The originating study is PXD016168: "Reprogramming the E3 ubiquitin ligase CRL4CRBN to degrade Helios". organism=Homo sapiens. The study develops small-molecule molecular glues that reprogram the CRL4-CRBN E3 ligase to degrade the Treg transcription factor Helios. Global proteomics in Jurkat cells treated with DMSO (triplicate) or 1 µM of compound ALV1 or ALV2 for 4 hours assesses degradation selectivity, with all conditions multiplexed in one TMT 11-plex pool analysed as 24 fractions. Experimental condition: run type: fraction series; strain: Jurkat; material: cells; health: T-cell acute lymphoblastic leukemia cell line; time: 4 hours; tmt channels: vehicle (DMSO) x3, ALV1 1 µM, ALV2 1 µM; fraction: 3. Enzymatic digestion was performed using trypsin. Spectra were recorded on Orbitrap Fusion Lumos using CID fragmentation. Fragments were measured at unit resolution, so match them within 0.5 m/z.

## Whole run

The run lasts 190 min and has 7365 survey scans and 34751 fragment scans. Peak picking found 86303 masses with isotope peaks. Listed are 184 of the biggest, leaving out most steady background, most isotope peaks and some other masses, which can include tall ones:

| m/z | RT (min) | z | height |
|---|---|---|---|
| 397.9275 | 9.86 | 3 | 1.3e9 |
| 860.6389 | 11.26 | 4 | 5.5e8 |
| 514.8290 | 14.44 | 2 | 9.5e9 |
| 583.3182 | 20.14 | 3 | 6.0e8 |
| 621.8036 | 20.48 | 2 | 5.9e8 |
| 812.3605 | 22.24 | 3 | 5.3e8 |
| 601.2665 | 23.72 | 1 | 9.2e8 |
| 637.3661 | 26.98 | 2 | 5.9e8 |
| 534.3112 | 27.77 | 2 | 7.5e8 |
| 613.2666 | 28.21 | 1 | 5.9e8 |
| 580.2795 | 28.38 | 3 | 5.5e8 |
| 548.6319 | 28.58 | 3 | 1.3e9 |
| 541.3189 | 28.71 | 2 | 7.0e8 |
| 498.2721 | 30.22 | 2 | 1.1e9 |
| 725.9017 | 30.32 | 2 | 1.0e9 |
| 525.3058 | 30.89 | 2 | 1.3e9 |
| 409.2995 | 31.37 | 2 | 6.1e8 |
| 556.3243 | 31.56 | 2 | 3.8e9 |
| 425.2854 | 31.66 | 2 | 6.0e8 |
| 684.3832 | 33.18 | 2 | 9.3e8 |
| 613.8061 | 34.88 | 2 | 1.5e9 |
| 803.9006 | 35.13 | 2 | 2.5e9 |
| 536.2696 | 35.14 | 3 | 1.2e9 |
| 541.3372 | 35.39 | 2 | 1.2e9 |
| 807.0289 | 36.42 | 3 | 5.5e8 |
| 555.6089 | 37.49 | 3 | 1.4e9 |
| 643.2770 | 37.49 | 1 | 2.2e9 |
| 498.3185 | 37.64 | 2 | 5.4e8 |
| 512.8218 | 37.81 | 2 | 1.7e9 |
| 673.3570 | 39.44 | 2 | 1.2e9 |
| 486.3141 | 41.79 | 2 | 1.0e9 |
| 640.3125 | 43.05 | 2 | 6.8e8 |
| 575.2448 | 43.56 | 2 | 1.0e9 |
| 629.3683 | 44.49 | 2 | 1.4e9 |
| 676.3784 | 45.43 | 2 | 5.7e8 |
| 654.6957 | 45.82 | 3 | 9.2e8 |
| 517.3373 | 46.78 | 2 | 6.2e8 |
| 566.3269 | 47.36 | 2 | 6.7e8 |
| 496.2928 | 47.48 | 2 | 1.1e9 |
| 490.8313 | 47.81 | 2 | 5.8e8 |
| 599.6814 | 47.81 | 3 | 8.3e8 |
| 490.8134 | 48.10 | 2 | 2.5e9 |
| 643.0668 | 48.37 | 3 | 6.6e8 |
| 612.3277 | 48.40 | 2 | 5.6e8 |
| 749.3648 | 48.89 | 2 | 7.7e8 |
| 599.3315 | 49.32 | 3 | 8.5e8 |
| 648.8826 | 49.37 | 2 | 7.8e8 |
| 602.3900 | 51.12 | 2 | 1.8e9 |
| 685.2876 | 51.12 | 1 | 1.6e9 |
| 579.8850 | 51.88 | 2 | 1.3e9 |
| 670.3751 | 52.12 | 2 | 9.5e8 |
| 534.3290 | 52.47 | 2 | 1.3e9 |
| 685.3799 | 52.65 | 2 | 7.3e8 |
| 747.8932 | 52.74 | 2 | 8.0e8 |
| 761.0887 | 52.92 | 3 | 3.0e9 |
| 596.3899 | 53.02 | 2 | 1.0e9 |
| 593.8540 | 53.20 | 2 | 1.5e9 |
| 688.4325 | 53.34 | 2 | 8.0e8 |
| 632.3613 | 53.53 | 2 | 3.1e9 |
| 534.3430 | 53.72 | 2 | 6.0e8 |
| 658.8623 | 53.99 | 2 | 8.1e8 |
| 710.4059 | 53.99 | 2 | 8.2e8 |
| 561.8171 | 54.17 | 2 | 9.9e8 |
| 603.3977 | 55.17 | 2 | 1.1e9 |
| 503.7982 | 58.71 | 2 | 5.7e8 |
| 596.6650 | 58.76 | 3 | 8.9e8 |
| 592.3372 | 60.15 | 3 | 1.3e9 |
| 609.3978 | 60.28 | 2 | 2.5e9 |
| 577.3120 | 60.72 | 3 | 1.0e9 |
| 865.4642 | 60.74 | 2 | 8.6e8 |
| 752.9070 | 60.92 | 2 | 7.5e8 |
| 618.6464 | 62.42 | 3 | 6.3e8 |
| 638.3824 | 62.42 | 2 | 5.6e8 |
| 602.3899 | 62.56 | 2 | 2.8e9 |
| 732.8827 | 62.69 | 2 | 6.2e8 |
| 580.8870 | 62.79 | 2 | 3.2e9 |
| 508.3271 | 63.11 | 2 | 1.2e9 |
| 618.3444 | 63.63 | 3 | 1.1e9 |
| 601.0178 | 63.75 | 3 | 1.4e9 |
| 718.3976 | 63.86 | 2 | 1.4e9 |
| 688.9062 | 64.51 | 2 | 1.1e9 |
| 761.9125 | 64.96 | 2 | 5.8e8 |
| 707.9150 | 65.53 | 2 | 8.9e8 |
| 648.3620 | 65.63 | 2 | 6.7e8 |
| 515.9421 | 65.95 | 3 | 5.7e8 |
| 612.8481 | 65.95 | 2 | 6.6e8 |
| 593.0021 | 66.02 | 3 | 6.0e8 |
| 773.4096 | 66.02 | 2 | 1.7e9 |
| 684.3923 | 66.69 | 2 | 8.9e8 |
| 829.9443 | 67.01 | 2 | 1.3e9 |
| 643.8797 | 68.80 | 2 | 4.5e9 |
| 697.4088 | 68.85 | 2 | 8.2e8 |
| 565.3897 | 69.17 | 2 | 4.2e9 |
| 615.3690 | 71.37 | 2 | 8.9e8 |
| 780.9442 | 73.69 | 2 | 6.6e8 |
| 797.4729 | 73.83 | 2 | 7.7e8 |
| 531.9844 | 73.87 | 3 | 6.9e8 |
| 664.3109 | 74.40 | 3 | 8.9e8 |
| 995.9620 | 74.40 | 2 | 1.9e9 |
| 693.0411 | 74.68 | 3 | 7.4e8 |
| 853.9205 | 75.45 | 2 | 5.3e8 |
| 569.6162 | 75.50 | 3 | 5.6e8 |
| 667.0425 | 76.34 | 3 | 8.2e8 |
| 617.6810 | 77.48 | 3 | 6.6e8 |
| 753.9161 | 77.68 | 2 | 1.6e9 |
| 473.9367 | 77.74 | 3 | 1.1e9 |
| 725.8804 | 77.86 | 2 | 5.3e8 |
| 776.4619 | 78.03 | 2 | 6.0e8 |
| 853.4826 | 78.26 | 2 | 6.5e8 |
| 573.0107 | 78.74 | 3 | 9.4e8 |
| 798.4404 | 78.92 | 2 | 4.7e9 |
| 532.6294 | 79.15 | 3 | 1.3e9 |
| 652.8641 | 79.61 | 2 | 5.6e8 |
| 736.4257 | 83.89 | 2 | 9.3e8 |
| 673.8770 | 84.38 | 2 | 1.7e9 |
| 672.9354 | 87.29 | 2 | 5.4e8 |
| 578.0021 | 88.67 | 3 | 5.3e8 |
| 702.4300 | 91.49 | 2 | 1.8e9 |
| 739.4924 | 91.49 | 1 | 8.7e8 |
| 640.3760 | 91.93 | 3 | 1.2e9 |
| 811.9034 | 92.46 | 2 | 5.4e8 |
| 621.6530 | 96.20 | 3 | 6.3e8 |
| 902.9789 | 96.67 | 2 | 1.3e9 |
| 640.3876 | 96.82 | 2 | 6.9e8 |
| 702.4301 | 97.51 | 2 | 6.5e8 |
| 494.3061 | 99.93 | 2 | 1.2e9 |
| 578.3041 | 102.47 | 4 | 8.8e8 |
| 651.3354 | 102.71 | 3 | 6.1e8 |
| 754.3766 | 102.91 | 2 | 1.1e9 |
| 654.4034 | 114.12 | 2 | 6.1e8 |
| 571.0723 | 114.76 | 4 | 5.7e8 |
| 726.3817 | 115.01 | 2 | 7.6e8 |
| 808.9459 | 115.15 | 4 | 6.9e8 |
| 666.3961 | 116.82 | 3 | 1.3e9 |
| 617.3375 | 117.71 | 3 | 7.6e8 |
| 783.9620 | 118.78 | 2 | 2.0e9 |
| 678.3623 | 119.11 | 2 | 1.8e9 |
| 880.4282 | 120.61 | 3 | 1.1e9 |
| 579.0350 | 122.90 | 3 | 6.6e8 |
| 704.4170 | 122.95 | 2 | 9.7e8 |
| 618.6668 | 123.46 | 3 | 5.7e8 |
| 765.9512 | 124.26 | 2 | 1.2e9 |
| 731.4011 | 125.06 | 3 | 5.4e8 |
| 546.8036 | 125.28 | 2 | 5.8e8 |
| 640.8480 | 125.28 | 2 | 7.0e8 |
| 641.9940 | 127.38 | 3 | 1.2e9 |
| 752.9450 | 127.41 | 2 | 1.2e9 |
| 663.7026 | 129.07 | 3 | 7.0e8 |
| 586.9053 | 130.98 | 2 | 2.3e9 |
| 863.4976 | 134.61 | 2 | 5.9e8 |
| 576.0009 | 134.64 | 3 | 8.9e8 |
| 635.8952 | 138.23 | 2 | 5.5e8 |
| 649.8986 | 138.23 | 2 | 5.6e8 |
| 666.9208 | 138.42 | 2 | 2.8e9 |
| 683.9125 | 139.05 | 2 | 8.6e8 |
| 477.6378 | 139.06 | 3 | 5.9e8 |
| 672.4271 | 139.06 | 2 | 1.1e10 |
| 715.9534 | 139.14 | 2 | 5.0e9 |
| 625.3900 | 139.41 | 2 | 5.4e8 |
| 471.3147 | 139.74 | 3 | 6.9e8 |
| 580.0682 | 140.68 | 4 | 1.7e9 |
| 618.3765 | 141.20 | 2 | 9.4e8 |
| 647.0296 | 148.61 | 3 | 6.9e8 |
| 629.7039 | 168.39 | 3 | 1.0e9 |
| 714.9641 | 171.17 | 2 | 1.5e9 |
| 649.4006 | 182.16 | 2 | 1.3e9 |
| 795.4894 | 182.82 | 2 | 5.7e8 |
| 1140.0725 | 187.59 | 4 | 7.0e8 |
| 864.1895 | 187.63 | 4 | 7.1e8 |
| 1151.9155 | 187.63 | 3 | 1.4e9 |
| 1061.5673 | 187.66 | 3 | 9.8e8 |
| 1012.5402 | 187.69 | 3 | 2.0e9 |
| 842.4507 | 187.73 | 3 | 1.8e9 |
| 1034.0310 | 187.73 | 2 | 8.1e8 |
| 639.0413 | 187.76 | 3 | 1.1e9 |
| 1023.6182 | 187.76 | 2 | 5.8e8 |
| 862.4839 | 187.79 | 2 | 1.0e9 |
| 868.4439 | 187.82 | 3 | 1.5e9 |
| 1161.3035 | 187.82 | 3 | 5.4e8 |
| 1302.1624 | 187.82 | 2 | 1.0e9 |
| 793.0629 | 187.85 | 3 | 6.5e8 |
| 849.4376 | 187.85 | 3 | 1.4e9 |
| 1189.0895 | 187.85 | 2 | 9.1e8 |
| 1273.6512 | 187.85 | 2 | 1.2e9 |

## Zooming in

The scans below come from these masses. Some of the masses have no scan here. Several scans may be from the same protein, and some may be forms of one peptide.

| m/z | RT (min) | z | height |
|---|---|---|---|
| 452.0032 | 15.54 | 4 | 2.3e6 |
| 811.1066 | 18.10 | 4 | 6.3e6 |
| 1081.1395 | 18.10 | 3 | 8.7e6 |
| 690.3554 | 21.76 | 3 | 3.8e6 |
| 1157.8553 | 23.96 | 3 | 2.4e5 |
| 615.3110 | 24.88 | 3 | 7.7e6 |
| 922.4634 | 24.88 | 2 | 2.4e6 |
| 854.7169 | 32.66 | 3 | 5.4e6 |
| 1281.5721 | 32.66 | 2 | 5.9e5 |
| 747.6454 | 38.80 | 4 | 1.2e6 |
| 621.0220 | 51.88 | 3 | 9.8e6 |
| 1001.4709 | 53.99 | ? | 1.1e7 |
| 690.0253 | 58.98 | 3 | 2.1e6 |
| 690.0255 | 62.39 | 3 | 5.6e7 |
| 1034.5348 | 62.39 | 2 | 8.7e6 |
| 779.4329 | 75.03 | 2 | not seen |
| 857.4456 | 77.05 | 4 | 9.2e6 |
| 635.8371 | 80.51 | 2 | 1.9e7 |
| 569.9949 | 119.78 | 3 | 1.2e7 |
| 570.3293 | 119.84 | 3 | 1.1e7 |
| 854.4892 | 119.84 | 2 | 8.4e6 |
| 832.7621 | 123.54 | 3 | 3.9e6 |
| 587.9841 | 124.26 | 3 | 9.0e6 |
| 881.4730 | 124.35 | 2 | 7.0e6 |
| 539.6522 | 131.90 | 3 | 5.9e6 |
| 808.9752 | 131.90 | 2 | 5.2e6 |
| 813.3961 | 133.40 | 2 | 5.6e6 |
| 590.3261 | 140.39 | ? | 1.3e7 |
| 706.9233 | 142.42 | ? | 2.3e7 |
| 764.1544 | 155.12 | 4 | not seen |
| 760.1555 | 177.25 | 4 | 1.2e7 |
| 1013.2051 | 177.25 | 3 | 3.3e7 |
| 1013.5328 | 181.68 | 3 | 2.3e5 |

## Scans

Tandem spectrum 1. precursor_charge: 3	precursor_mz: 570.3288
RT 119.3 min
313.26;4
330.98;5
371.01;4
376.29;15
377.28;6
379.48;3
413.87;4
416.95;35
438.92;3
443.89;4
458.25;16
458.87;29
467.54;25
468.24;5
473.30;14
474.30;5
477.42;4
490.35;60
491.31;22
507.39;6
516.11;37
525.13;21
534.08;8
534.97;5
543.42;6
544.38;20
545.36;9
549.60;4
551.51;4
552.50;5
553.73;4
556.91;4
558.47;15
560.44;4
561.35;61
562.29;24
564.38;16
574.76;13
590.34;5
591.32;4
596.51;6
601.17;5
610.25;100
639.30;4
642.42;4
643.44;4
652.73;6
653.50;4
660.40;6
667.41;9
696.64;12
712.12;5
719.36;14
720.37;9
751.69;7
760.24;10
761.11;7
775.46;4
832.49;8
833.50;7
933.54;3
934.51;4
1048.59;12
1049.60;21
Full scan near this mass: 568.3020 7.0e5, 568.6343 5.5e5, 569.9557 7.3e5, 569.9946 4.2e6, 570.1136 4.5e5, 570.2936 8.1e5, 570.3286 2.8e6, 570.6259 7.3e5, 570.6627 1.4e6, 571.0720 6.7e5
Shortlist: {"[+229.1629]-NFVELTDVANK[+229.1629] via the M+1 peak": "99%"}
What each peak is:
376.29,y1+
490.35,y2+
561.35,y3+
660.40,y4+
775.46,y5+
438.92,y6++
590.34,b3+
719.36,b4+
832.49,b5+
416.95,b5++
933.54,b6+
467.54,b6++
1048.59,b7+
525.13,b7++
574.76,b8++
610.25,b9++
544.38,y3-NH3+
642.42,y4-H2O+
458.25,b6-H2O++
516.11,b7-H2O++
473.30,b2-H2O+ or y2-NH3+
564.38,parent-H2O+++
377.28,y1+ isotope
545.36,y3-NH3+ isotope
562.29,y3+ isotope
720.37,b4+ isotope

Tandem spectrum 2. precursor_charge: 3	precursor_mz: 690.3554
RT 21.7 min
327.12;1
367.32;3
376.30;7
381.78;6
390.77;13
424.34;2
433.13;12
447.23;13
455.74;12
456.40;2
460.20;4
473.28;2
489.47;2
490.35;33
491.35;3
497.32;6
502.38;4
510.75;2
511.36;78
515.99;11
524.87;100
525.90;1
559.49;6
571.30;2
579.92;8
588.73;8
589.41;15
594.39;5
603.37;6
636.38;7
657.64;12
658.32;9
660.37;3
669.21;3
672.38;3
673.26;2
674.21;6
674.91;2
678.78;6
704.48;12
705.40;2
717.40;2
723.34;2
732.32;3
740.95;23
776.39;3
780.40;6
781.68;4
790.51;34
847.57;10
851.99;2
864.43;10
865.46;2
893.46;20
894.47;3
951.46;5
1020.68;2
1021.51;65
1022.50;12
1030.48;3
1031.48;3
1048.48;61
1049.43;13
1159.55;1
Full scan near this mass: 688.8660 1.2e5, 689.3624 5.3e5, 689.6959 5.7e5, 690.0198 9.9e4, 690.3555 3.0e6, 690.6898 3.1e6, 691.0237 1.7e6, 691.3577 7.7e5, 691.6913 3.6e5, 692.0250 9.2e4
Shortlist: {"[+229.1629]-HGPDSGLQPSC[+57.0215]DVNK[+229.1629]": "99%"}
What each peak is:
376.30,y1+
490.35,y2+
589.41,y3+
704.48,y4+
864.43,y5+
951.46,y6+
1048.48,y7+
524.87,y7++
588.73,y8++
717.40,y11++
367.32,b1+
424.34,b2+
636.38,b4+
723.34,b5+
780.40,b6+
390.77,b6++
893.46,b7+
447.23,b7++
1021.51,b8+
511.36,b8++
603.37,b10++
740.95,b12++
790.51,b13++
847.57,b14++
473.28,y2-NH3+
515.99,y7-H2O++
579.92,y8-H2O++
491.35,y2+ isotope
865.46,y5+ isotope
894.47,b7+ isotope
1022.50,b8+ isotope
1049.43,y7+ isotope

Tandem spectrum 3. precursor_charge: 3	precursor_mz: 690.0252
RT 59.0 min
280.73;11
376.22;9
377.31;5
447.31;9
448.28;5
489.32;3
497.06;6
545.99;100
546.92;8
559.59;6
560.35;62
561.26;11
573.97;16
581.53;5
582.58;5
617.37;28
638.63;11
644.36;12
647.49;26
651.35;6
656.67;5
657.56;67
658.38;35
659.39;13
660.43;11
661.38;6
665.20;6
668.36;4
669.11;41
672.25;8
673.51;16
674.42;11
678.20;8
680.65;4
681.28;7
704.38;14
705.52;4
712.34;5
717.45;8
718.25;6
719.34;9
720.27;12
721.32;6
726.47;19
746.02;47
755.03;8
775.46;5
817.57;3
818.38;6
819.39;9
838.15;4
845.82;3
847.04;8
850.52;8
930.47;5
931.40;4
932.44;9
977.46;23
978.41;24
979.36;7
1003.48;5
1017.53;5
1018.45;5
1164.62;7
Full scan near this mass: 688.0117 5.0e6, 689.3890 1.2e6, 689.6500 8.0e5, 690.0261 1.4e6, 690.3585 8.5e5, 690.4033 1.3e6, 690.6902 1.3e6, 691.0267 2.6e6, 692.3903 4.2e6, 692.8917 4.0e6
Shortlist: {"[+229.1629]-SVEVDGNSFEASGPSK[+229.1629]": "99%"}
What each peak is:
376.22,y1+
560.35,y3+
280.73,y3++
617.37,y4+
704.38,y5+
775.46,y6+
644.36,b4+
930.47,b7+
1017.53,b8+
1164.62,b9+
647.49,b10++
726.47,b12++
755.03,b13++
847.04,b15++
573.97,b9-H2O++
717.45,b12-H2O++
746.02,b13-H2O++
561.26,y3+ isotope
705.52,y5+ isotope
931.40,b7+ isotope

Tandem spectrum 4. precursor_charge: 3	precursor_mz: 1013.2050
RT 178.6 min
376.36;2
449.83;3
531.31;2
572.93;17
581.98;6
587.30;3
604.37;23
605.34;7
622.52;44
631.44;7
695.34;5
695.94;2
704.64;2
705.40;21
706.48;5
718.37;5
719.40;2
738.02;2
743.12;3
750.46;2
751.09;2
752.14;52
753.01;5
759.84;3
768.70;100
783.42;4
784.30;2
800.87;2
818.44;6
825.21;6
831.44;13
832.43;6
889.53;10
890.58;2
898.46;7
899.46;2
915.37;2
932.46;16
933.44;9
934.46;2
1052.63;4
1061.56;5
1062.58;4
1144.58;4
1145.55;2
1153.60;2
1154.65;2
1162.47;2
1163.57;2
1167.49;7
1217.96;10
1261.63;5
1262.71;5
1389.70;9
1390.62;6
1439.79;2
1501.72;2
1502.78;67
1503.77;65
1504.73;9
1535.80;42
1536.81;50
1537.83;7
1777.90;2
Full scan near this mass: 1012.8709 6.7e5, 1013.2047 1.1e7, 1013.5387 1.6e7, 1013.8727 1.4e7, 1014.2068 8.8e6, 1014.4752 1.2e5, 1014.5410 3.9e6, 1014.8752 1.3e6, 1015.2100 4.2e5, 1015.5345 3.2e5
Shortlist: {"[+229.1629]-NENPVDYTVQIPPSTTYAITPMK[+229.1629]": "99%"}
What each peak is:
376.36,y1+
604.37,y3+
705.40,y4+
818.44,y5+
889.53,y6+
1052.63,y7+
1153.60,y8+
1535.80,y12+
768.70,y12++
825.21,y13++
587.30,b3+
783.42,b5+
898.46,b6+
1162.47,b8+
1261.63,b9+
1389.70,b10+
1502.78,b11+
752.14,b11++
1217.96,b20++
1144.58,b8-H2O+
572.93,b8-H2O++
743.12,b11-H2O++
605.34,y3+ isotope
706.48,y4+ isotope
784.30,b5+ isotope
890.58,y6+ isotope
899.46,b6+ isotope
1154.65,y8+ isotope
1262.71,b9+ isotope
1390.62,b10+ isotope
1503.77,b11+ isotope

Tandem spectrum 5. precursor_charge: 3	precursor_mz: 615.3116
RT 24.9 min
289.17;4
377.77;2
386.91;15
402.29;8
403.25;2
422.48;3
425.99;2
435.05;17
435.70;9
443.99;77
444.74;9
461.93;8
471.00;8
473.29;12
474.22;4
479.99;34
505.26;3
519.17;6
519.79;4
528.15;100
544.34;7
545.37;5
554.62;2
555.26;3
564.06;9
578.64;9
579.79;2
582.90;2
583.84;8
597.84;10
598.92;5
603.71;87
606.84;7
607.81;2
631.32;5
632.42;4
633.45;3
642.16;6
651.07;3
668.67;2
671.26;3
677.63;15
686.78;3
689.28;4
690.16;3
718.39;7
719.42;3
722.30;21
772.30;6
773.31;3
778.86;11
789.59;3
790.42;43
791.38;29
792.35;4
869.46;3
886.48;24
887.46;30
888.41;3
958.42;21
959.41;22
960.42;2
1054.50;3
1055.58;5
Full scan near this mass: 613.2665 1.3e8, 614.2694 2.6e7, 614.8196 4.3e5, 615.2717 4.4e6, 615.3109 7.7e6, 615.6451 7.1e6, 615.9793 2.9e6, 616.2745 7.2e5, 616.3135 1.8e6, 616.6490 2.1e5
Shortlist: {"[+229.1629]-C[+57.0215]DPSTPAPASSAALNR": "99%"}
What each peak is:
289.17,y2+
402.29,y3+
473.29,y4+
544.34,y5+
631.32,y6+
718.39,y7+
789.59,y8+
886.48,y9+
443.99,y9++
1054.50,y11+
578.64,y12++
505.26,b2+
689.28,b4+
790.42,b5+
887.46,b6+
958.42,b7+
1055.58,b8+
564.06,b9++
722.30,b13++
778.86,b14++
677.63,b12-H2O++
528.15,y11++ or b8++
403.25,y3+ isotope
474.22,y4+ isotope
719.42,y7+ isotope
888.41,b6+ isotope

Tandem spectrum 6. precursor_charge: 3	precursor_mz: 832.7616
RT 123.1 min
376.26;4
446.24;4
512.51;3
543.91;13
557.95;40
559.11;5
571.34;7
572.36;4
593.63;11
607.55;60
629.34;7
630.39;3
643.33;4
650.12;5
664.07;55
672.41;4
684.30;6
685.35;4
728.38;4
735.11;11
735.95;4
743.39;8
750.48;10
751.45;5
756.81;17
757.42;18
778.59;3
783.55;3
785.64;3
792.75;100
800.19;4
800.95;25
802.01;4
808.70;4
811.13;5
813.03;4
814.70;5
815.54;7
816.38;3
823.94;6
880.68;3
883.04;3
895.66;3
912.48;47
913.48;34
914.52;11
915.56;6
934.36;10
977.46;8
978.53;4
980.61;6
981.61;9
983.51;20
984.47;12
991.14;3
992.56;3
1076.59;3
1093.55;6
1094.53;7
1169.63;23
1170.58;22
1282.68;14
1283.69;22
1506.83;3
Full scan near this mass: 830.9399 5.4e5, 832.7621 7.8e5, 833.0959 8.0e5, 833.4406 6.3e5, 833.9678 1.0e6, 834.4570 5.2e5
Shortlist: {"[+229.1629]-DGLQSSC[+57.0215]HVLWAPADINLNR via the M+1 peak": "99%"}
What each peak is:
629.34,y5+
815.54,y7+
912.48,y8+
983.51,y9+
1169.63,y10+
1282.68,y11+
991.14,y17++
643.33,b4+
977.46,b7+
557.95,b8++
607.55,b9++
664.07,b10++
756.81,b11++
792.75,b12++
934.36,b15++
981.61,b16-H2O++
630.39,y5+ isotope
816.38,y7+ isotope
913.48,y8+ isotope
978.53,b7+ isotope
984.47,y9+ isotope
1170.58,y10+ isotope

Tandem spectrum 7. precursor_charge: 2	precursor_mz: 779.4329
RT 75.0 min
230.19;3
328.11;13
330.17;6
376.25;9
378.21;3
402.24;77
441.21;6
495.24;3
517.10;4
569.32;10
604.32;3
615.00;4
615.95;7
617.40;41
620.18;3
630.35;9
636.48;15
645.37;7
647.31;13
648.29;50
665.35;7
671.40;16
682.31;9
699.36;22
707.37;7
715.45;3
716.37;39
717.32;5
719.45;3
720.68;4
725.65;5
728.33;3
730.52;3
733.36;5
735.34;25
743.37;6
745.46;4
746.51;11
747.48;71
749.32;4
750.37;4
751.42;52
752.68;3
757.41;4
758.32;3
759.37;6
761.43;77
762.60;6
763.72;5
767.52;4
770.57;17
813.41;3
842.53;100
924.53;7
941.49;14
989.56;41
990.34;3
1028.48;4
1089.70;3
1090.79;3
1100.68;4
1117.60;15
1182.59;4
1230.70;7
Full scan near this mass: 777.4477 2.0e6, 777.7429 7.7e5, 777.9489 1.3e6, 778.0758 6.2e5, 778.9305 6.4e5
Shortlist: unassigned

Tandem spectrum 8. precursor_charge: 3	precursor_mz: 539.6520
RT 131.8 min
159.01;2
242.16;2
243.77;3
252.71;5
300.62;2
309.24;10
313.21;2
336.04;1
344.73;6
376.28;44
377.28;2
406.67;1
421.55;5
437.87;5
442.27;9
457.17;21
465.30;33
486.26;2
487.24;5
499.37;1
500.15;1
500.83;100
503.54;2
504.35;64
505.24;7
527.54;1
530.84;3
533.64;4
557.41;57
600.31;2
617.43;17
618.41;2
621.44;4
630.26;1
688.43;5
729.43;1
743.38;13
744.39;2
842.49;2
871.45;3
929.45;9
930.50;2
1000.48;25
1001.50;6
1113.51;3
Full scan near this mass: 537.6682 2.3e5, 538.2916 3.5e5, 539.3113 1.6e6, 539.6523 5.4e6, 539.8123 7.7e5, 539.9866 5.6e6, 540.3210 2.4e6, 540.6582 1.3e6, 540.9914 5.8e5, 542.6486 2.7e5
Shortlist: {"[+229.1629]-VEGDIWALQK[+229.1629]": "99%"}
What each peak is:
376.28,y1+
504.35,y2+
252.71,y2++
617.43,y3+
309.24,y3++
688.43,y4+
344.73,y4++
437.87,y5++
630.26,b4+
743.38,b5+
929.45,b6+
465.30,b6++
1000.48,b7+
500.83,b7++
1113.51,b8+
557.41,b8++
621.44,b9++
486.26,y2-H2O+
600.31,y3-NH3+
533.64,parent-H2O+++
377.28,y1+ isotope
505.24,y2+ isotope
618.41,y3+ isotope
744.39,b5+ isotope
930.50,b6+ isotope
1001.50,b7+ isotope

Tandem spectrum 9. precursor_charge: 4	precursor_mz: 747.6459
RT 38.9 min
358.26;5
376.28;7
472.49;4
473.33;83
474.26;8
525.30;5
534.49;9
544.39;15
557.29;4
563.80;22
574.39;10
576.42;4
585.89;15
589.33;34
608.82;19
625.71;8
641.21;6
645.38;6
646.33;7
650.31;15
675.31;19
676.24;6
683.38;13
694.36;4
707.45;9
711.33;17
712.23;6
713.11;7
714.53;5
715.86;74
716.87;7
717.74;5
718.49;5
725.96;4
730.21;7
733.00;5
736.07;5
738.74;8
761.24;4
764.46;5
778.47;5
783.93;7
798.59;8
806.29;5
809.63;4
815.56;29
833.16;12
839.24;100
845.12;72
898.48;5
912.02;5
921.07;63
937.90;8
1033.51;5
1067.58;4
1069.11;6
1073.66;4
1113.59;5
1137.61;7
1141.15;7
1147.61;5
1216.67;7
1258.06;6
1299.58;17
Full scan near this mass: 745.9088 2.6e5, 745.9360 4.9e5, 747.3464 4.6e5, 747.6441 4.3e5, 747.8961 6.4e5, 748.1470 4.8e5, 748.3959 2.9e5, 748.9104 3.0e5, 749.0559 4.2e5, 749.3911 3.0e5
Shortlist: {"[+229.1629]-ETEPPDSQGEPSK[+229.1629]PQASGYAPK[+229.1629]": "99%"}
What each peak is:
376.28,y1+
473.33,y2+
544.39,y3+
707.45,y4+
764.46,y5+
1147.61,y9+
574.39,y9++
845.12,y12++
563.80,y12+++
589.33,b3+
898.48,b6+
1113.59,b8+
585.89,b9++
1299.58,b10+
650.31,b10++
921.07,b13++
1069.11,b16++
1141.15,b18++
1258.06,b20++
358.26,y1-H2O+
474.26,y2+ isotope

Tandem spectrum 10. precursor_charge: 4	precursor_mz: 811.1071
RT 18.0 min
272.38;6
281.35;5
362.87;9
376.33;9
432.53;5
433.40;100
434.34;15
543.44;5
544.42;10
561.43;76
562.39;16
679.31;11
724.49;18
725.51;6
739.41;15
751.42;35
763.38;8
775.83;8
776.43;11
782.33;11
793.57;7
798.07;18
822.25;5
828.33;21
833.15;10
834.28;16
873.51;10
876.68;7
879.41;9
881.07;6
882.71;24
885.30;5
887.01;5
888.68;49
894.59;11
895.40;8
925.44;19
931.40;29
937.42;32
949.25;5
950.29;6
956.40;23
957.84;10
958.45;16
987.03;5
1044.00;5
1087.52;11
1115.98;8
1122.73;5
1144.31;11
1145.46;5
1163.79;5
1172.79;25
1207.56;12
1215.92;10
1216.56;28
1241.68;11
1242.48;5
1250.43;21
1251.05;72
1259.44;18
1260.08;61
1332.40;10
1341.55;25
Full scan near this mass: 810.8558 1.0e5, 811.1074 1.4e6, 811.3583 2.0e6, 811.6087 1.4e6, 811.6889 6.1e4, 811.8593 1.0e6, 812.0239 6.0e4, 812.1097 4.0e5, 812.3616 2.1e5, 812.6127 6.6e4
Shortlist: {"SGGNSYGSGGASYNPGSHGGYGGGSGGGSSYQGK[+229.1629]": "90%"}
What each peak is:
376.33,y1+
433.40,y2+
561.43,y3+
281.35,y3++
724.49,y4+
362.87,y4++
876.68,b20++
957.84,b21++
1144.31,b27++
1172.79,b28++
1215.92,b29++
543.44,y3-H2O+
544.42,y3-NH3+
793.57,y5-H2O+
1241.68,b14-H2O+
739.41,a9+
1259.44,b14+ or b30++
434.34,y2+ isotope
562.39,y3+ isotope
725.51,y4+ isotope

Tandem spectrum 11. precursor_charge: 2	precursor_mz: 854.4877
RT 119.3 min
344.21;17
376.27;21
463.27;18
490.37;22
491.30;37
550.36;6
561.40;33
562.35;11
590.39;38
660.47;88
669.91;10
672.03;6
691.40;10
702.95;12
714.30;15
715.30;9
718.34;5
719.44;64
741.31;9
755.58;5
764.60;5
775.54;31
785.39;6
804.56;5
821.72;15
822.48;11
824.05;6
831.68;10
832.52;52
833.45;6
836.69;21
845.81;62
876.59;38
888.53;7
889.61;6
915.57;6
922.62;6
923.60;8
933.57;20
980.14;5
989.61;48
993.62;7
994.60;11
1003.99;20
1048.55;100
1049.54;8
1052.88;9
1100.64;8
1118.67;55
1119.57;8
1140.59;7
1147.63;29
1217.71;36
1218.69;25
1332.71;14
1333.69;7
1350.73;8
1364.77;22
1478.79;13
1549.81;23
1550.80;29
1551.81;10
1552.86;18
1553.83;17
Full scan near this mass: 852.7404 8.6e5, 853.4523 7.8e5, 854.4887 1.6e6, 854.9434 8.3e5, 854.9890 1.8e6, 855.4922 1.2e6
Shortlist: {"[+229.1629]-NFVELTDVANK[+229.1629]": "99%"}
What each peak is:
376.27,y1+
490.37,y2+
561.40,y3+
660.47,y4+
775.54,y5+
876.59,y6+
989.61,y7+
1118.67,y8+
1217.71,y9+
1364.77,y10+
344.21,b1+
491.30,b2+
590.39,b3+
719.44,b4+
832.52,b5+
933.57,b6+
1048.55,b7+
1147.63,b8+
1332.71,b10+
1100.64,y8-H2O+
915.57,b6-H2O+
463.27,a2+
691.40,a4+
804.56,a5+
845.81,parent-H2O++
833.45,b5+ isotope
1049.54,b7+ isotope
1119.57,y8+ isotope
1333.69,b10+ isotope

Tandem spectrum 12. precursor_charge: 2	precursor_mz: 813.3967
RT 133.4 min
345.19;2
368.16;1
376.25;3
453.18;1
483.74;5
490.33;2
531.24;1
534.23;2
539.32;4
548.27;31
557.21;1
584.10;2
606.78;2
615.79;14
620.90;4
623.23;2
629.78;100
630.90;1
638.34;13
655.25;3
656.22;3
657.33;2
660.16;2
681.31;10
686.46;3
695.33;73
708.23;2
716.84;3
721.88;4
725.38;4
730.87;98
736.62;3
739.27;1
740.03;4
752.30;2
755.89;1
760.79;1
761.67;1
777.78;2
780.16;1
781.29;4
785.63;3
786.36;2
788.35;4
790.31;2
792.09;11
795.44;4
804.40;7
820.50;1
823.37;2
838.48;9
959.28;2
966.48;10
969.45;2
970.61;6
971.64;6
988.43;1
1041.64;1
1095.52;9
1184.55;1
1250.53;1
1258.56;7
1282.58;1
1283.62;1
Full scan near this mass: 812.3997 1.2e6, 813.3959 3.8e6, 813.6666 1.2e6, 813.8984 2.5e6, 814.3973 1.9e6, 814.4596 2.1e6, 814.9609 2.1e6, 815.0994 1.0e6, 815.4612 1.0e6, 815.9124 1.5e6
Shortlist: unknown

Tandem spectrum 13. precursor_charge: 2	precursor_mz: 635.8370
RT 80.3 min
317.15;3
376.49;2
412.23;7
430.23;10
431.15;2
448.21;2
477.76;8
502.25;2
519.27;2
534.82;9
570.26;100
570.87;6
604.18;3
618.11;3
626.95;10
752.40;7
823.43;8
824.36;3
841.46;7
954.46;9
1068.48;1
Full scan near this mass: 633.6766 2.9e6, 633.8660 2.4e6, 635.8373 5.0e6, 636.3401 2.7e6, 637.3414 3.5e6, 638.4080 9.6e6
Shortlist: {"[+229.1629]-AEPPQAMNAL": "99%"}
What each peak is:
317.15,y3+
448.21,y4+
519.27,y5+
841.46,y8+
430.23,b2+
752.40,b5+
823.43,b6+
954.46,b7+
1068.48,b8+
502.25,y5-NH3+
412.23,b2-H2O+
626.95,parent-H2O++

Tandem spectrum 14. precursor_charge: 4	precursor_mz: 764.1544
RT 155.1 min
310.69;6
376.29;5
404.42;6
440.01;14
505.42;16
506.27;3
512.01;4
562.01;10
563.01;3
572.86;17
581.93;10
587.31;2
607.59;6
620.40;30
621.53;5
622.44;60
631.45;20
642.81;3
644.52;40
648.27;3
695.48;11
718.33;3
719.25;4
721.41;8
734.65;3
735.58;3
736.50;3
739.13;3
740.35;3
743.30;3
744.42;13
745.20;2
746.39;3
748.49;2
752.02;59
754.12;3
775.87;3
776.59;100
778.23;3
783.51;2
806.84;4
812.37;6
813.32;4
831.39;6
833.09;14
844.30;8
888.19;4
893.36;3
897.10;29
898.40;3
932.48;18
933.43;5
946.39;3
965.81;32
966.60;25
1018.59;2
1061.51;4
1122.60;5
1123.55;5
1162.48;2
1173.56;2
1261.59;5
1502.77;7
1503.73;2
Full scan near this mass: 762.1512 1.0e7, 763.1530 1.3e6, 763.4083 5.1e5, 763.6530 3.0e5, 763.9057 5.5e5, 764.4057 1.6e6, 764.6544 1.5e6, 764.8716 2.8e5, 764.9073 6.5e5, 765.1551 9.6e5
Compared with scan 4, this peptide measures about 16.00 Da heavier. Shared peaks include that scan's b3+, b5+, b6+, b8+, b9+, b11+, b11++ and y1+. Moved by the same mass, divided by the ion's charge: scan 4's y3+ to 620.40, y4+ to 721.41, y12++ to 776.59, y13++ to 833.09.
Shortlist: {"[+229.1629]-NENPVDYTVQIPPSTTYAITPM[+15.9949]K[+229.1629]": "99%"}
What each peak is:
376.29,y1+
620.40,y3+
310.69,y3++
721.41,y4+
776.59,y12++
833.09,y13++
897.10,y14++
587.31,b3+
783.51,b5+
898.40,b6+
1061.51,b7+
1162.48,b8+
581.93,b8++
1261.59,b9+
631.45,b9++
695.48,b10++
1502.77,b11+
752.02,b11++
505.42,y2-H2O+
621.53,y3+ isotope
1503.73,b11+ isotope

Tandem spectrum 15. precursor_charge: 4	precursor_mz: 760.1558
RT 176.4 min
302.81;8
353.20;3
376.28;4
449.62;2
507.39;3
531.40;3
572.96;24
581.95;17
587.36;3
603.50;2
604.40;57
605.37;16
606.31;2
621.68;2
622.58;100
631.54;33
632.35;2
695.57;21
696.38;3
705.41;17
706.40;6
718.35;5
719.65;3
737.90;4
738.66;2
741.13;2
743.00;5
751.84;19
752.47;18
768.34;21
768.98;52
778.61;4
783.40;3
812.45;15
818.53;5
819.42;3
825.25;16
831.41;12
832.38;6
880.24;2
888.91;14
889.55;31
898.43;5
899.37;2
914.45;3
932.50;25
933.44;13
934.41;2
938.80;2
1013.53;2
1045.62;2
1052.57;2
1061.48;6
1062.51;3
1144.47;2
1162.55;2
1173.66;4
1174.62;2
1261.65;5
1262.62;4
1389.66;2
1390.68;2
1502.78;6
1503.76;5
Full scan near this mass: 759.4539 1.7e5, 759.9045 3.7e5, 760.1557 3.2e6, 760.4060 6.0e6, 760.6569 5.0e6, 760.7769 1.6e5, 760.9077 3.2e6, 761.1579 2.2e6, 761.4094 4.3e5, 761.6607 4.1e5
The same neutral mass as scan 4, at another charge, but 2 min earlier. The peaks in common include scan 4's y1+, y3+, y4+, y5+, y6+, y7+, y12++ and y13++.
Shortlist: {"[+229.1629]-NENPVDYTVQIPPSTTYAITPMK[+229.1629]": "99%"}
What each peak is:
376.28,y1+
507.39,y2+
604.40,y3+
302.81,y3++
705.41,y4+
353.20,y4++
818.53,y5+
889.55,y6+
1052.57,y7+
768.34,y12++
825.25,y13++
888.91,y14++
938.80,y15++
783.40,b5+
898.43,b6+
1061.48,b7+
1162.55,b8+
581.95,b8++
1261.65,b9+
631.54,b9++
1389.66,b10+
695.57,b10++
1502.78,b11+
751.84,b11++
1144.47,b8-H2O+
743.00,b11-H2O++
605.37,y3+ isotope
706.40,y4+ isotope
819.42,y5+ isotope
899.37,b6+ isotope
1062.51,b7+ isotope
1262.62,b9+ isotope
1390.68,b10+ isotope
1503.76,b11+ isotope

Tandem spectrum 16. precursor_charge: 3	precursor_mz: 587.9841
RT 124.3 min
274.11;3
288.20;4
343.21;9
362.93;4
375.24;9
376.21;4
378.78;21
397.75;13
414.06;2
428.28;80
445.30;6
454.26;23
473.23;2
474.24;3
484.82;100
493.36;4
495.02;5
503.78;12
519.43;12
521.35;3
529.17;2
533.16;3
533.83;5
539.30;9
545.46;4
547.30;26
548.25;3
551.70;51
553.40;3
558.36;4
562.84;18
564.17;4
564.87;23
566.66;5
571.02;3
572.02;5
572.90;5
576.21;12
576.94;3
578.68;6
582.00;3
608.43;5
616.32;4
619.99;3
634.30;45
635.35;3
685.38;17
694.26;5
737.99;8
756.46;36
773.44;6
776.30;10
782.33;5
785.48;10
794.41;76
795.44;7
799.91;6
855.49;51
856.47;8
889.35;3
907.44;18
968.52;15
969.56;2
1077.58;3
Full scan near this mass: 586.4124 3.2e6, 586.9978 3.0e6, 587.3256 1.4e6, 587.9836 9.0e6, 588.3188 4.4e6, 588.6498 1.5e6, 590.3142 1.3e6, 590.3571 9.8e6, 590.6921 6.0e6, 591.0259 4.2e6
Shortlist: {"[+229.1629]-ENLVAVLC[+57.0215]SN[+0.9840]GSIR": "95%"}
What each peak is:
288.20,y2+
375.24,y3+
547.30,y5+
274.11,y5++
634.30,y6+
397.75,y7++
907.44,y8+
454.26,y8++
503.78,y9++
1077.58,y10+
539.30,y10++
473.23,b2+
685.38,b4+
343.21,b4++
756.46,b5+
378.78,b5++
855.49,b6+
428.28,b6++
968.52,b7+
484.82,b7++
564.87,b8++
608.43,b9++
737.99,b12++
616.32,y6-H2O+
776.30,y7-H2O+
785.48,b13-H2O++
558.36,a3+
794.41,y7+ or b13++
548.25,y5+ isotope
635.35,y6+ isotope
856.47,b6+ isotope
969.56,b7+ isotope

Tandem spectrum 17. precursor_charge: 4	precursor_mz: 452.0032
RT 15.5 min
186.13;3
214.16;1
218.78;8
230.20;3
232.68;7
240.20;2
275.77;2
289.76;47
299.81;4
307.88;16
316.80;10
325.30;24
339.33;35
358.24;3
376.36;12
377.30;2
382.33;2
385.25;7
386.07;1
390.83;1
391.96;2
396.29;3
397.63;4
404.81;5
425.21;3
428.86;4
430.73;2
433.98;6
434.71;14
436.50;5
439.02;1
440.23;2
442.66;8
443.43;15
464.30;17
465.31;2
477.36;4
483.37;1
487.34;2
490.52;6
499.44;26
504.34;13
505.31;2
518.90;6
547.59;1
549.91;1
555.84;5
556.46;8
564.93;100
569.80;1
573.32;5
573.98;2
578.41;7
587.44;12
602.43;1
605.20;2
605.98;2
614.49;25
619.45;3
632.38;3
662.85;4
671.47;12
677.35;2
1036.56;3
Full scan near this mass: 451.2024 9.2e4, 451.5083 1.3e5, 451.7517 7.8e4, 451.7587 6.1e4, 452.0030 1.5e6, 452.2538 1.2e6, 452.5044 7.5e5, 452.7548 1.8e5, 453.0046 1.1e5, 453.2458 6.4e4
Shortlist: {"[+229.1629]-PHNVMIDHQQK[+229.1629]": "99%"}
What each peak is:
376.36,y1+
504.34,y2+
632.38,y3+
316.80,y3++
385.25,y4++
442.66,y5++
499.44,y6++
564.93,y7++
671.47,y9++
464.30,b2+
232.68,b2++
578.41,b3+
289.76,b3++
339.33,b4++
404.81,b5++
1036.56,b7+
518.90,b7++
587.44,b8++
358.24,y1-H2O+
614.49,y8++ or y3-H2O+
377.30,y1+ isotope
465.31,b2+ isotope
505.31,y2+ isotope

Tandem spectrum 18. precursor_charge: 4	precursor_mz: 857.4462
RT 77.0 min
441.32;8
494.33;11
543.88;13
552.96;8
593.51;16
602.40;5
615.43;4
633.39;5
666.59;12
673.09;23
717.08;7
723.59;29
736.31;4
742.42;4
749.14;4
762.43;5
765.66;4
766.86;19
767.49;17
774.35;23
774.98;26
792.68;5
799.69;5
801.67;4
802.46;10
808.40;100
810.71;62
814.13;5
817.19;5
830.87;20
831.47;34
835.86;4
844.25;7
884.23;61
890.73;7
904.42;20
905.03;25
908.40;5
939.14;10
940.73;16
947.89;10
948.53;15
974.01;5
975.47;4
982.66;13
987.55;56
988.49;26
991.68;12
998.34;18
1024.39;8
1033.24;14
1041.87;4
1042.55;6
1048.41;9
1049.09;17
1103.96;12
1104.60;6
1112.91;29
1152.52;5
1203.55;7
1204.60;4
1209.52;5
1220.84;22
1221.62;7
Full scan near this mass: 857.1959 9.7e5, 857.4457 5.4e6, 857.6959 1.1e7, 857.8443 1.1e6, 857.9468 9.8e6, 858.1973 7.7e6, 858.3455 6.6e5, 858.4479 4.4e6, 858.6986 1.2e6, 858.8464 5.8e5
Shortlist: {"[+229.1629]-HFC[+57.0215]QTNSVQTDLFSSTK[+229.1629]PQEEQK[+229.1629]": "99%"}
What each peak is:
633.39,y3+
762.43,y4+
987.55,y6+
494.33,y6++
673.09,y7++
723.59,y8++
766.86,y9++
810.71,y10++
884.23,y11++
940.73,y12++
998.34,y13++
1048.41,y14++
1112.91,y15++
802.46,b4+
1104.60,b7+
552.96,b7++
1203.55,b8+
602.40,b8++
666.59,b9++
717.08,b10++
830.87,b12++
904.42,b13++
947.89,b14++
991.68,b15++
1220.84,b17++
615.43,y3-H2O+
939.14,b14-H2O++
982.66,b15-H2O++
774.35,b11++ or a4+
988.49,y6+ isotope
1204.60,b8+ isotope

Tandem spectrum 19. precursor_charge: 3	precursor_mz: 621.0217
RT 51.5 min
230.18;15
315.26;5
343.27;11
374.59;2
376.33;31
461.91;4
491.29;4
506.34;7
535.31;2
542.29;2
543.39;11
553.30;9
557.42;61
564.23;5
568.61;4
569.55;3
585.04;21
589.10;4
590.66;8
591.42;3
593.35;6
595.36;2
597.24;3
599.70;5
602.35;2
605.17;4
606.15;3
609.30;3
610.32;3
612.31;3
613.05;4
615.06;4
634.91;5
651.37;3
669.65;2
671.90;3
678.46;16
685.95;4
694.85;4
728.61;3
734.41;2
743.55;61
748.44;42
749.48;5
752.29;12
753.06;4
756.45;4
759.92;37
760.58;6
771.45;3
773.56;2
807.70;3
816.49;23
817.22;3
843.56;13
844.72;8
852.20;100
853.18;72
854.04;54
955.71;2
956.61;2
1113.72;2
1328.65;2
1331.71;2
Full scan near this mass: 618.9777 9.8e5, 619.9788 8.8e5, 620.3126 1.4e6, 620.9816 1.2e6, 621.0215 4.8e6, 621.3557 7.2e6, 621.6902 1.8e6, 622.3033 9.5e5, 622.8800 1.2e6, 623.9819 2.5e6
Shortlist: {"[+229.1629]-LYSYK[+229.1629]PC[+57.0215]DK[+229.1629]": "99%"}
What each peak is:
376.33,y1+
491.29,y2+
651.37,y3+
748.44,y4+
553.30,y5++
634.91,y6++
678.46,y7++
759.92,y8++
343.27,b1+
506.34,b2+
593.35,b3+
756.45,b4+
1113.72,b5+
557.42,b5++
685.95,b7++
743.55,b8++
734.41,b8-H2O++
315.26,a1+
749.48,y4+ isotope

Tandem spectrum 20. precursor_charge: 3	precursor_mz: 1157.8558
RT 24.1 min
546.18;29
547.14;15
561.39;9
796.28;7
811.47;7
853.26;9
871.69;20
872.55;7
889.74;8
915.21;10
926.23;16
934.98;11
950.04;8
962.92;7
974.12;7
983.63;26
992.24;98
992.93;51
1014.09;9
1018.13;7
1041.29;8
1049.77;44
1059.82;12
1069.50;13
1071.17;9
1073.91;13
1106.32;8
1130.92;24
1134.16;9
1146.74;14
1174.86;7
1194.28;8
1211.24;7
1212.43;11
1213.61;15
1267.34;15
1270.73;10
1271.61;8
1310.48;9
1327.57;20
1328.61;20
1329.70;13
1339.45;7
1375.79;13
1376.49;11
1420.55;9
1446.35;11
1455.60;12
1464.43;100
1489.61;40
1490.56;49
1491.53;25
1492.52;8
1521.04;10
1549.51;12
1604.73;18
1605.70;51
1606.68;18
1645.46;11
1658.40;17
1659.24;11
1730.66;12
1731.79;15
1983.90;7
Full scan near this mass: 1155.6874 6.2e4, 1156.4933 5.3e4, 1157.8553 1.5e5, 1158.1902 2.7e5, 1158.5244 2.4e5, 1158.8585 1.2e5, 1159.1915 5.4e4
Shortlist: {"[+229.1629]-SGGN[+0.9840]SYGSGGASYNPGSHGGYGGGSGGGSSYQGK[+229.1629]": "50%", "[+229.1629]-SGGNSYGSGGASYN[+0.9840]PGSHGGYGGGSGGGSSYQGK[+229.1629]": "45%"}
The doubt is over which residue is modified.
What each peak is for the leading candidate:
561.39,y3+
811.47,y5+
1069.50,y9+
1213.61,y11+
1327.57,y13+
1490.56,y14+
1604.73,y16+
871.69,y17++
915.21,y18++
992.24,y20++
1130.92,y22++
1420.55,y29++
1521.04,y31++
1549.51,y32++
546.18,b4+
796.28,b6+
853.26,b7+
1212.43,b12+
1489.61,b14+
1730.66,b17+
962.92,b19++
1310.48,y27++ or y13-NH3+
1328.61,y13+ isotope
1491.53,y14+ isotope
1731.79,b17+ isotope

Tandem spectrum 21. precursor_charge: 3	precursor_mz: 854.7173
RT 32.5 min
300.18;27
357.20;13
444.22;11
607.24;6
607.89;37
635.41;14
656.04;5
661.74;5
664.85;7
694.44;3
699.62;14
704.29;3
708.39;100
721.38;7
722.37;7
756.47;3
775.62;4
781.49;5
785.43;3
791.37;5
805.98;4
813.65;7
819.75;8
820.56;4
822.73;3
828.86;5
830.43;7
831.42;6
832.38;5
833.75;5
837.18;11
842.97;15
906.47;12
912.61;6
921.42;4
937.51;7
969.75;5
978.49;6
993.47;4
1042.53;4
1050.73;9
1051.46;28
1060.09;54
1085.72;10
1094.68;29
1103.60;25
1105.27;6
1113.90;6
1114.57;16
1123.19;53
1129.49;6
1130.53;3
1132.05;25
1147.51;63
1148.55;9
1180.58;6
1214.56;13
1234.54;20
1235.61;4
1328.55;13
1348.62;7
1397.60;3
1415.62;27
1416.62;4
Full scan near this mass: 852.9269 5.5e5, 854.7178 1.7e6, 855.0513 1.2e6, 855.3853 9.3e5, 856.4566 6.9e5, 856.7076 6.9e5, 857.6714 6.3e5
Shortlist: {"[+229.1629]-QGGYSQSNYNSPGSGQNYSGPPS": "98%"}
What each peak is:
300.18,y3+
357.20,y4+
444.22,y5+
607.24,y6+
721.38,y7+
906.47,y9+
993.47,y10+
1147.51,y12+
1234.54,y13+
1348.62,y14+
635.41,b4+
937.51,b7+
1051.46,b8+
1214.56,b9+
607.89,b9++
1328.55,b10+
1415.62,b11+
708.39,b11++
785.43,b13++
828.86,b14++
921.42,b16++
978.49,b17++
1060.09,b18++
1103.60,b19++
1132.05,b20++
1180.58,b21++
1129.49,y12-H2O+
1397.60,b11-H2O+
699.62,b11-H2O++
1094.68,b19-H2O++
1123.19,b20-H2O++
1148.55,y12+ isotope
1235.61,y13+ isotope
1416.62,b11+ isotope

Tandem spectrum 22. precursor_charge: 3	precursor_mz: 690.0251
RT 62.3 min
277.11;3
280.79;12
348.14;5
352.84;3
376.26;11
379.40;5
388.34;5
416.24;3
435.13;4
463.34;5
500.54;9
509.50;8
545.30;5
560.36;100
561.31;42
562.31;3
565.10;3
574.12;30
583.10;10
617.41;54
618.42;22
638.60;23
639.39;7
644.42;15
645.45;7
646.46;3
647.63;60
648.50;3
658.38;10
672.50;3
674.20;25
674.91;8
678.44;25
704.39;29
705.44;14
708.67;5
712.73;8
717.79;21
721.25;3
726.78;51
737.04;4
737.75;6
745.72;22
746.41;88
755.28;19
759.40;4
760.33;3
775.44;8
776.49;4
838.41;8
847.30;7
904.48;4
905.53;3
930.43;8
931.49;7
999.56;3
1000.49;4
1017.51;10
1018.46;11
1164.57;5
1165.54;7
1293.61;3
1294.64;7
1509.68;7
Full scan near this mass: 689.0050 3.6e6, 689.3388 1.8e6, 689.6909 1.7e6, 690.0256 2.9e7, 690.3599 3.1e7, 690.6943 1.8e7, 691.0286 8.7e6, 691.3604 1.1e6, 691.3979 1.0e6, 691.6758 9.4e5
Same precursor as scan 3, but 3 min later. Recurring here: scan 3's b12++, b13++, y1+, y3+, y3++, y4+, y5+ and y6+.
Shortlist: {"[+229.1629]-SVEVDGNSFEASGPSK[+229.1629]": "99%"}
What each peak is:
376.26,y1+
463.34,y2+
560.36,y3+
280.79,y3++
617.41,y4+
704.39,y5+
352.84,y5++
775.44,y6+
904.48,y7+
712.73,y12++
416.24,b2+
545.30,b3+
644.42,b4+
759.40,b5+
930.43,b7+
1017.51,b8+
509.50,b8++
1164.57,b9+
583.10,b9++
1293.61,b10+
647.63,b10++
726.78,b12++
755.28,b13++
999.56,b8-H2O+
1000.49,b8-NH3+
500.54,b8-H2O++
638.60,b10-H2O++
717.79,b12-H2O++ or b12-NH3++
561.31,y3+ isotope
618.42,y4+ isotope
645.45,b4+ isotope
705.44,y5+ isotope
776.49,y6+ isotope
905.53,y7+ isotope

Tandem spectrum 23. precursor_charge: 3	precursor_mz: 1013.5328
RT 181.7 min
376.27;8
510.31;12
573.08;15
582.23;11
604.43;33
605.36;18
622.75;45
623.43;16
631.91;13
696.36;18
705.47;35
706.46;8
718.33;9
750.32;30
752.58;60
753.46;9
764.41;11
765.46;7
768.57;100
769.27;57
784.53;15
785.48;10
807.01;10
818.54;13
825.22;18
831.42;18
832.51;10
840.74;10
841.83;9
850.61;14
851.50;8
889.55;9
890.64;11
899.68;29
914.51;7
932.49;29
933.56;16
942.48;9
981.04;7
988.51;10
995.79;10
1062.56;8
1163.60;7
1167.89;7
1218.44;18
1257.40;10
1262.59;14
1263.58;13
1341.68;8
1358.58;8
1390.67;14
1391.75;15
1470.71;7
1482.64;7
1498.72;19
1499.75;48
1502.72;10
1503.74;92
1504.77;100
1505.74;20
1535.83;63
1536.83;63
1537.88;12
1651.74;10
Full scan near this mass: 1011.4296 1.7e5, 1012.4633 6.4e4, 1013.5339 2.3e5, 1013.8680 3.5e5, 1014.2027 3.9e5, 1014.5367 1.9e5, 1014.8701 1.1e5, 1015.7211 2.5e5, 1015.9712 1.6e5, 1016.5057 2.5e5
Relative to scan 15, the neutral mass is about 0.98 Da heavier. Shared peaks include scan 15's y1+, y3+, y4+, y5+, y6+, y12++ and y13++.
Shortlist: {"[+229.1629]-NEN[+0.9840]PVDYTVQIPPSTTYAITPMK[+229.1629]": "60%", "[+229.1629]-N[+0.9840]ENPVDYTVQIPPSTTYAITPMK[+229.1629]": "35%"}
The doubt is over which residue is modified.
What each peak is for the leading candidate:
376.27,y1+
604.43,y3+
705.47,y4+
818.54,y5+
889.55,y6+
1341.68,y10+
1535.83,y12+
768.57,y12++
825.22,y13++
784.53,b5+
1062.56,b7+
1163.60,b8+
1262.59,b9+
1390.67,b10+
1503.74,b11+
752.58,b11++
1167.89,b19++
1218.44,b20++
840.74,b13-H2O++
706.46,y4+ isotope
1263.58,b9+ isotope
1391.75,b10+ isotope
1504.77,b11+ isotope
1536.83,y12+ isotope

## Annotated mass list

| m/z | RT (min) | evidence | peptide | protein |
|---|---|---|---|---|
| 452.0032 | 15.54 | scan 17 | [+229.1629]-PHNVMIDHQQK[+229.1629] | CSNK2A2 |
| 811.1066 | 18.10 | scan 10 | SGGNSYGSGGASYNPGSHGGYGGGSGGGSSYQGK[+229.1629] | ILF3 |
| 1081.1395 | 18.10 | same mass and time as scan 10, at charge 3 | SGGNSYGSGGASYNPGSHGGYGGGSGGGSSYQGK[+229.1629] | ILF3 |
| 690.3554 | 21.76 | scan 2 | [+229.1629]-HGPDSGLQPSC[+57.0215]DVNK[+229.1629] | WRN |
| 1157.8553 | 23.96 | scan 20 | [+229.1629]-SGGN[+0.9840]SYGSGGASYNPGSHGGYGGGSGGGSSYQGK[+229.1629] (site uncertain) | ILF3 |
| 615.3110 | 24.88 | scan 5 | [+229.1629]-C[+57.0215]DPSTPAPASSAALNR | DCP1B |
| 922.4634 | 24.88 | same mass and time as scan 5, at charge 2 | [+229.1629]-C[+57.0215]DPSTPAPASSAALNR | DCP1B |
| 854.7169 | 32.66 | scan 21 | [+229.1629]-QGGYSQSNYNSPGSGQNYSGPPS | ILF3 |
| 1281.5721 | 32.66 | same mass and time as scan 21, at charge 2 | [+229.1629]-QGGYSQSNYNSPGSGQNYSGPPS | ILF3 |
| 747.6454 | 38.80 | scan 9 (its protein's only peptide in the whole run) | [+229.1629]-ETEPPDSQGEPSK[+229.1629]PQASGYAPK[+229.1629] | APC (rests on one peptide) |
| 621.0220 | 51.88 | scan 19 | [+229.1629]-LYSYK[+229.1629]PC[+57.0215]DK[+229.1629] | WRN |
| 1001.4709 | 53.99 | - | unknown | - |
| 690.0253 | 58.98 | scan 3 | [+229.1629]-SVEVDGNSFEASGPSK[+229.1629] | ILF3 |
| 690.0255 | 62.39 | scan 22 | [+229.1629]-SVEVDGNSFEASGPSK[+229.1629] | ILF3 |
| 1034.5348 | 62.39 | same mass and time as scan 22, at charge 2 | [+229.1629]-SVEVDGNSFEASGPSK[+229.1629] | ILF3 |
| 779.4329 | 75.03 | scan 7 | unknown | - |
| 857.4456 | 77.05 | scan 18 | [+229.1629]-HFC[+57.0215]QTNSVQTDLFSSTK[+229.1629]PQEEQK[+229.1629] | WRN |
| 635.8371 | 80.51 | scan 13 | [+229.1629]-AEPPQAMNAL | ILF3 |
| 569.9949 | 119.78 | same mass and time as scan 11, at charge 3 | [+229.1629]-NFVELTDVANK[+229.1629] | WRN |
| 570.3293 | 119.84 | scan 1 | [+229.1629]-NFVELTDVANK[+229.1629] via the M+1 peak | WRN |
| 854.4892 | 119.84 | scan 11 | [+229.1629]-NFVELTDVANK[+229.1629] | WRN |
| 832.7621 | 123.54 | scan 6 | [+229.1629]-DGLQSSC[+57.0215]HVLWAPADINLNR via the M+1 peak | WRN |
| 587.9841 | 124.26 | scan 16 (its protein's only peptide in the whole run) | [+229.1629]-ENLVAVLC[+57.0215]SN[+0.9840]GSIR | WDR89 (rests on one peptide) |
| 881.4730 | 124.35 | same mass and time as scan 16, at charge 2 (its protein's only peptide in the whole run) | [+229.1629]-ENLVAVLC[+57.0215]SN[+0.9840]GSIR | WDR89 (rests on one peptide) |
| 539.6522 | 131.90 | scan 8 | [+229.1629]-VEGDIWALQK[+229.1629] | MRPL49 |
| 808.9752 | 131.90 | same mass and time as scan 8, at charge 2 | [+229.1629]-VEGDIWALQK[+229.1629] | MRPL49 |
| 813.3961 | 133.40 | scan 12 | unknown | - |
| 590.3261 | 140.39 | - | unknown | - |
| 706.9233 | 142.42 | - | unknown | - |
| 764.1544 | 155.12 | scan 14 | [+229.1629]-NENPVDYTVQIPPSTTYAITPM[+15.9949]K[+229.1629] | ILF3 |
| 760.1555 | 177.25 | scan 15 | [+229.1629]-NENPVDYTVQIPPSTTYAITPMK[+229.1629] | ILF3 |
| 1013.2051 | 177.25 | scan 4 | [+229.1629]-NENPVDYTVQIPPSTTYAITPMK[+229.1629] | ILF3 |
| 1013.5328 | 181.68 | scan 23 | [+229.1629]-NEN[+0.9840]PVDYTVQIPPSTTYAITPMK[+229.1629] (site uncertain) | ILF3 |

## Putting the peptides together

- Scans 1, 2, 6, 11, 18 and 19: 5 peptides of Bifunctional 3'-5' exonuclease/ATP-dependent helicase WRN (WRN, Q14191). These scans cover residues 157-167, 858-877, 1109-1117, 1221-1243 and 1357-1371 of its 1432 residues.
- Scans 3, 4, 10, 13, 14, 15, 20, 21, 22 and 23: 5 peptides of Interleukin enhancer-binding factor 3 (ILF3, Q12906). These scans cover residues 349-371, 397-406, 435-450 and 816-872 of its 894 residues.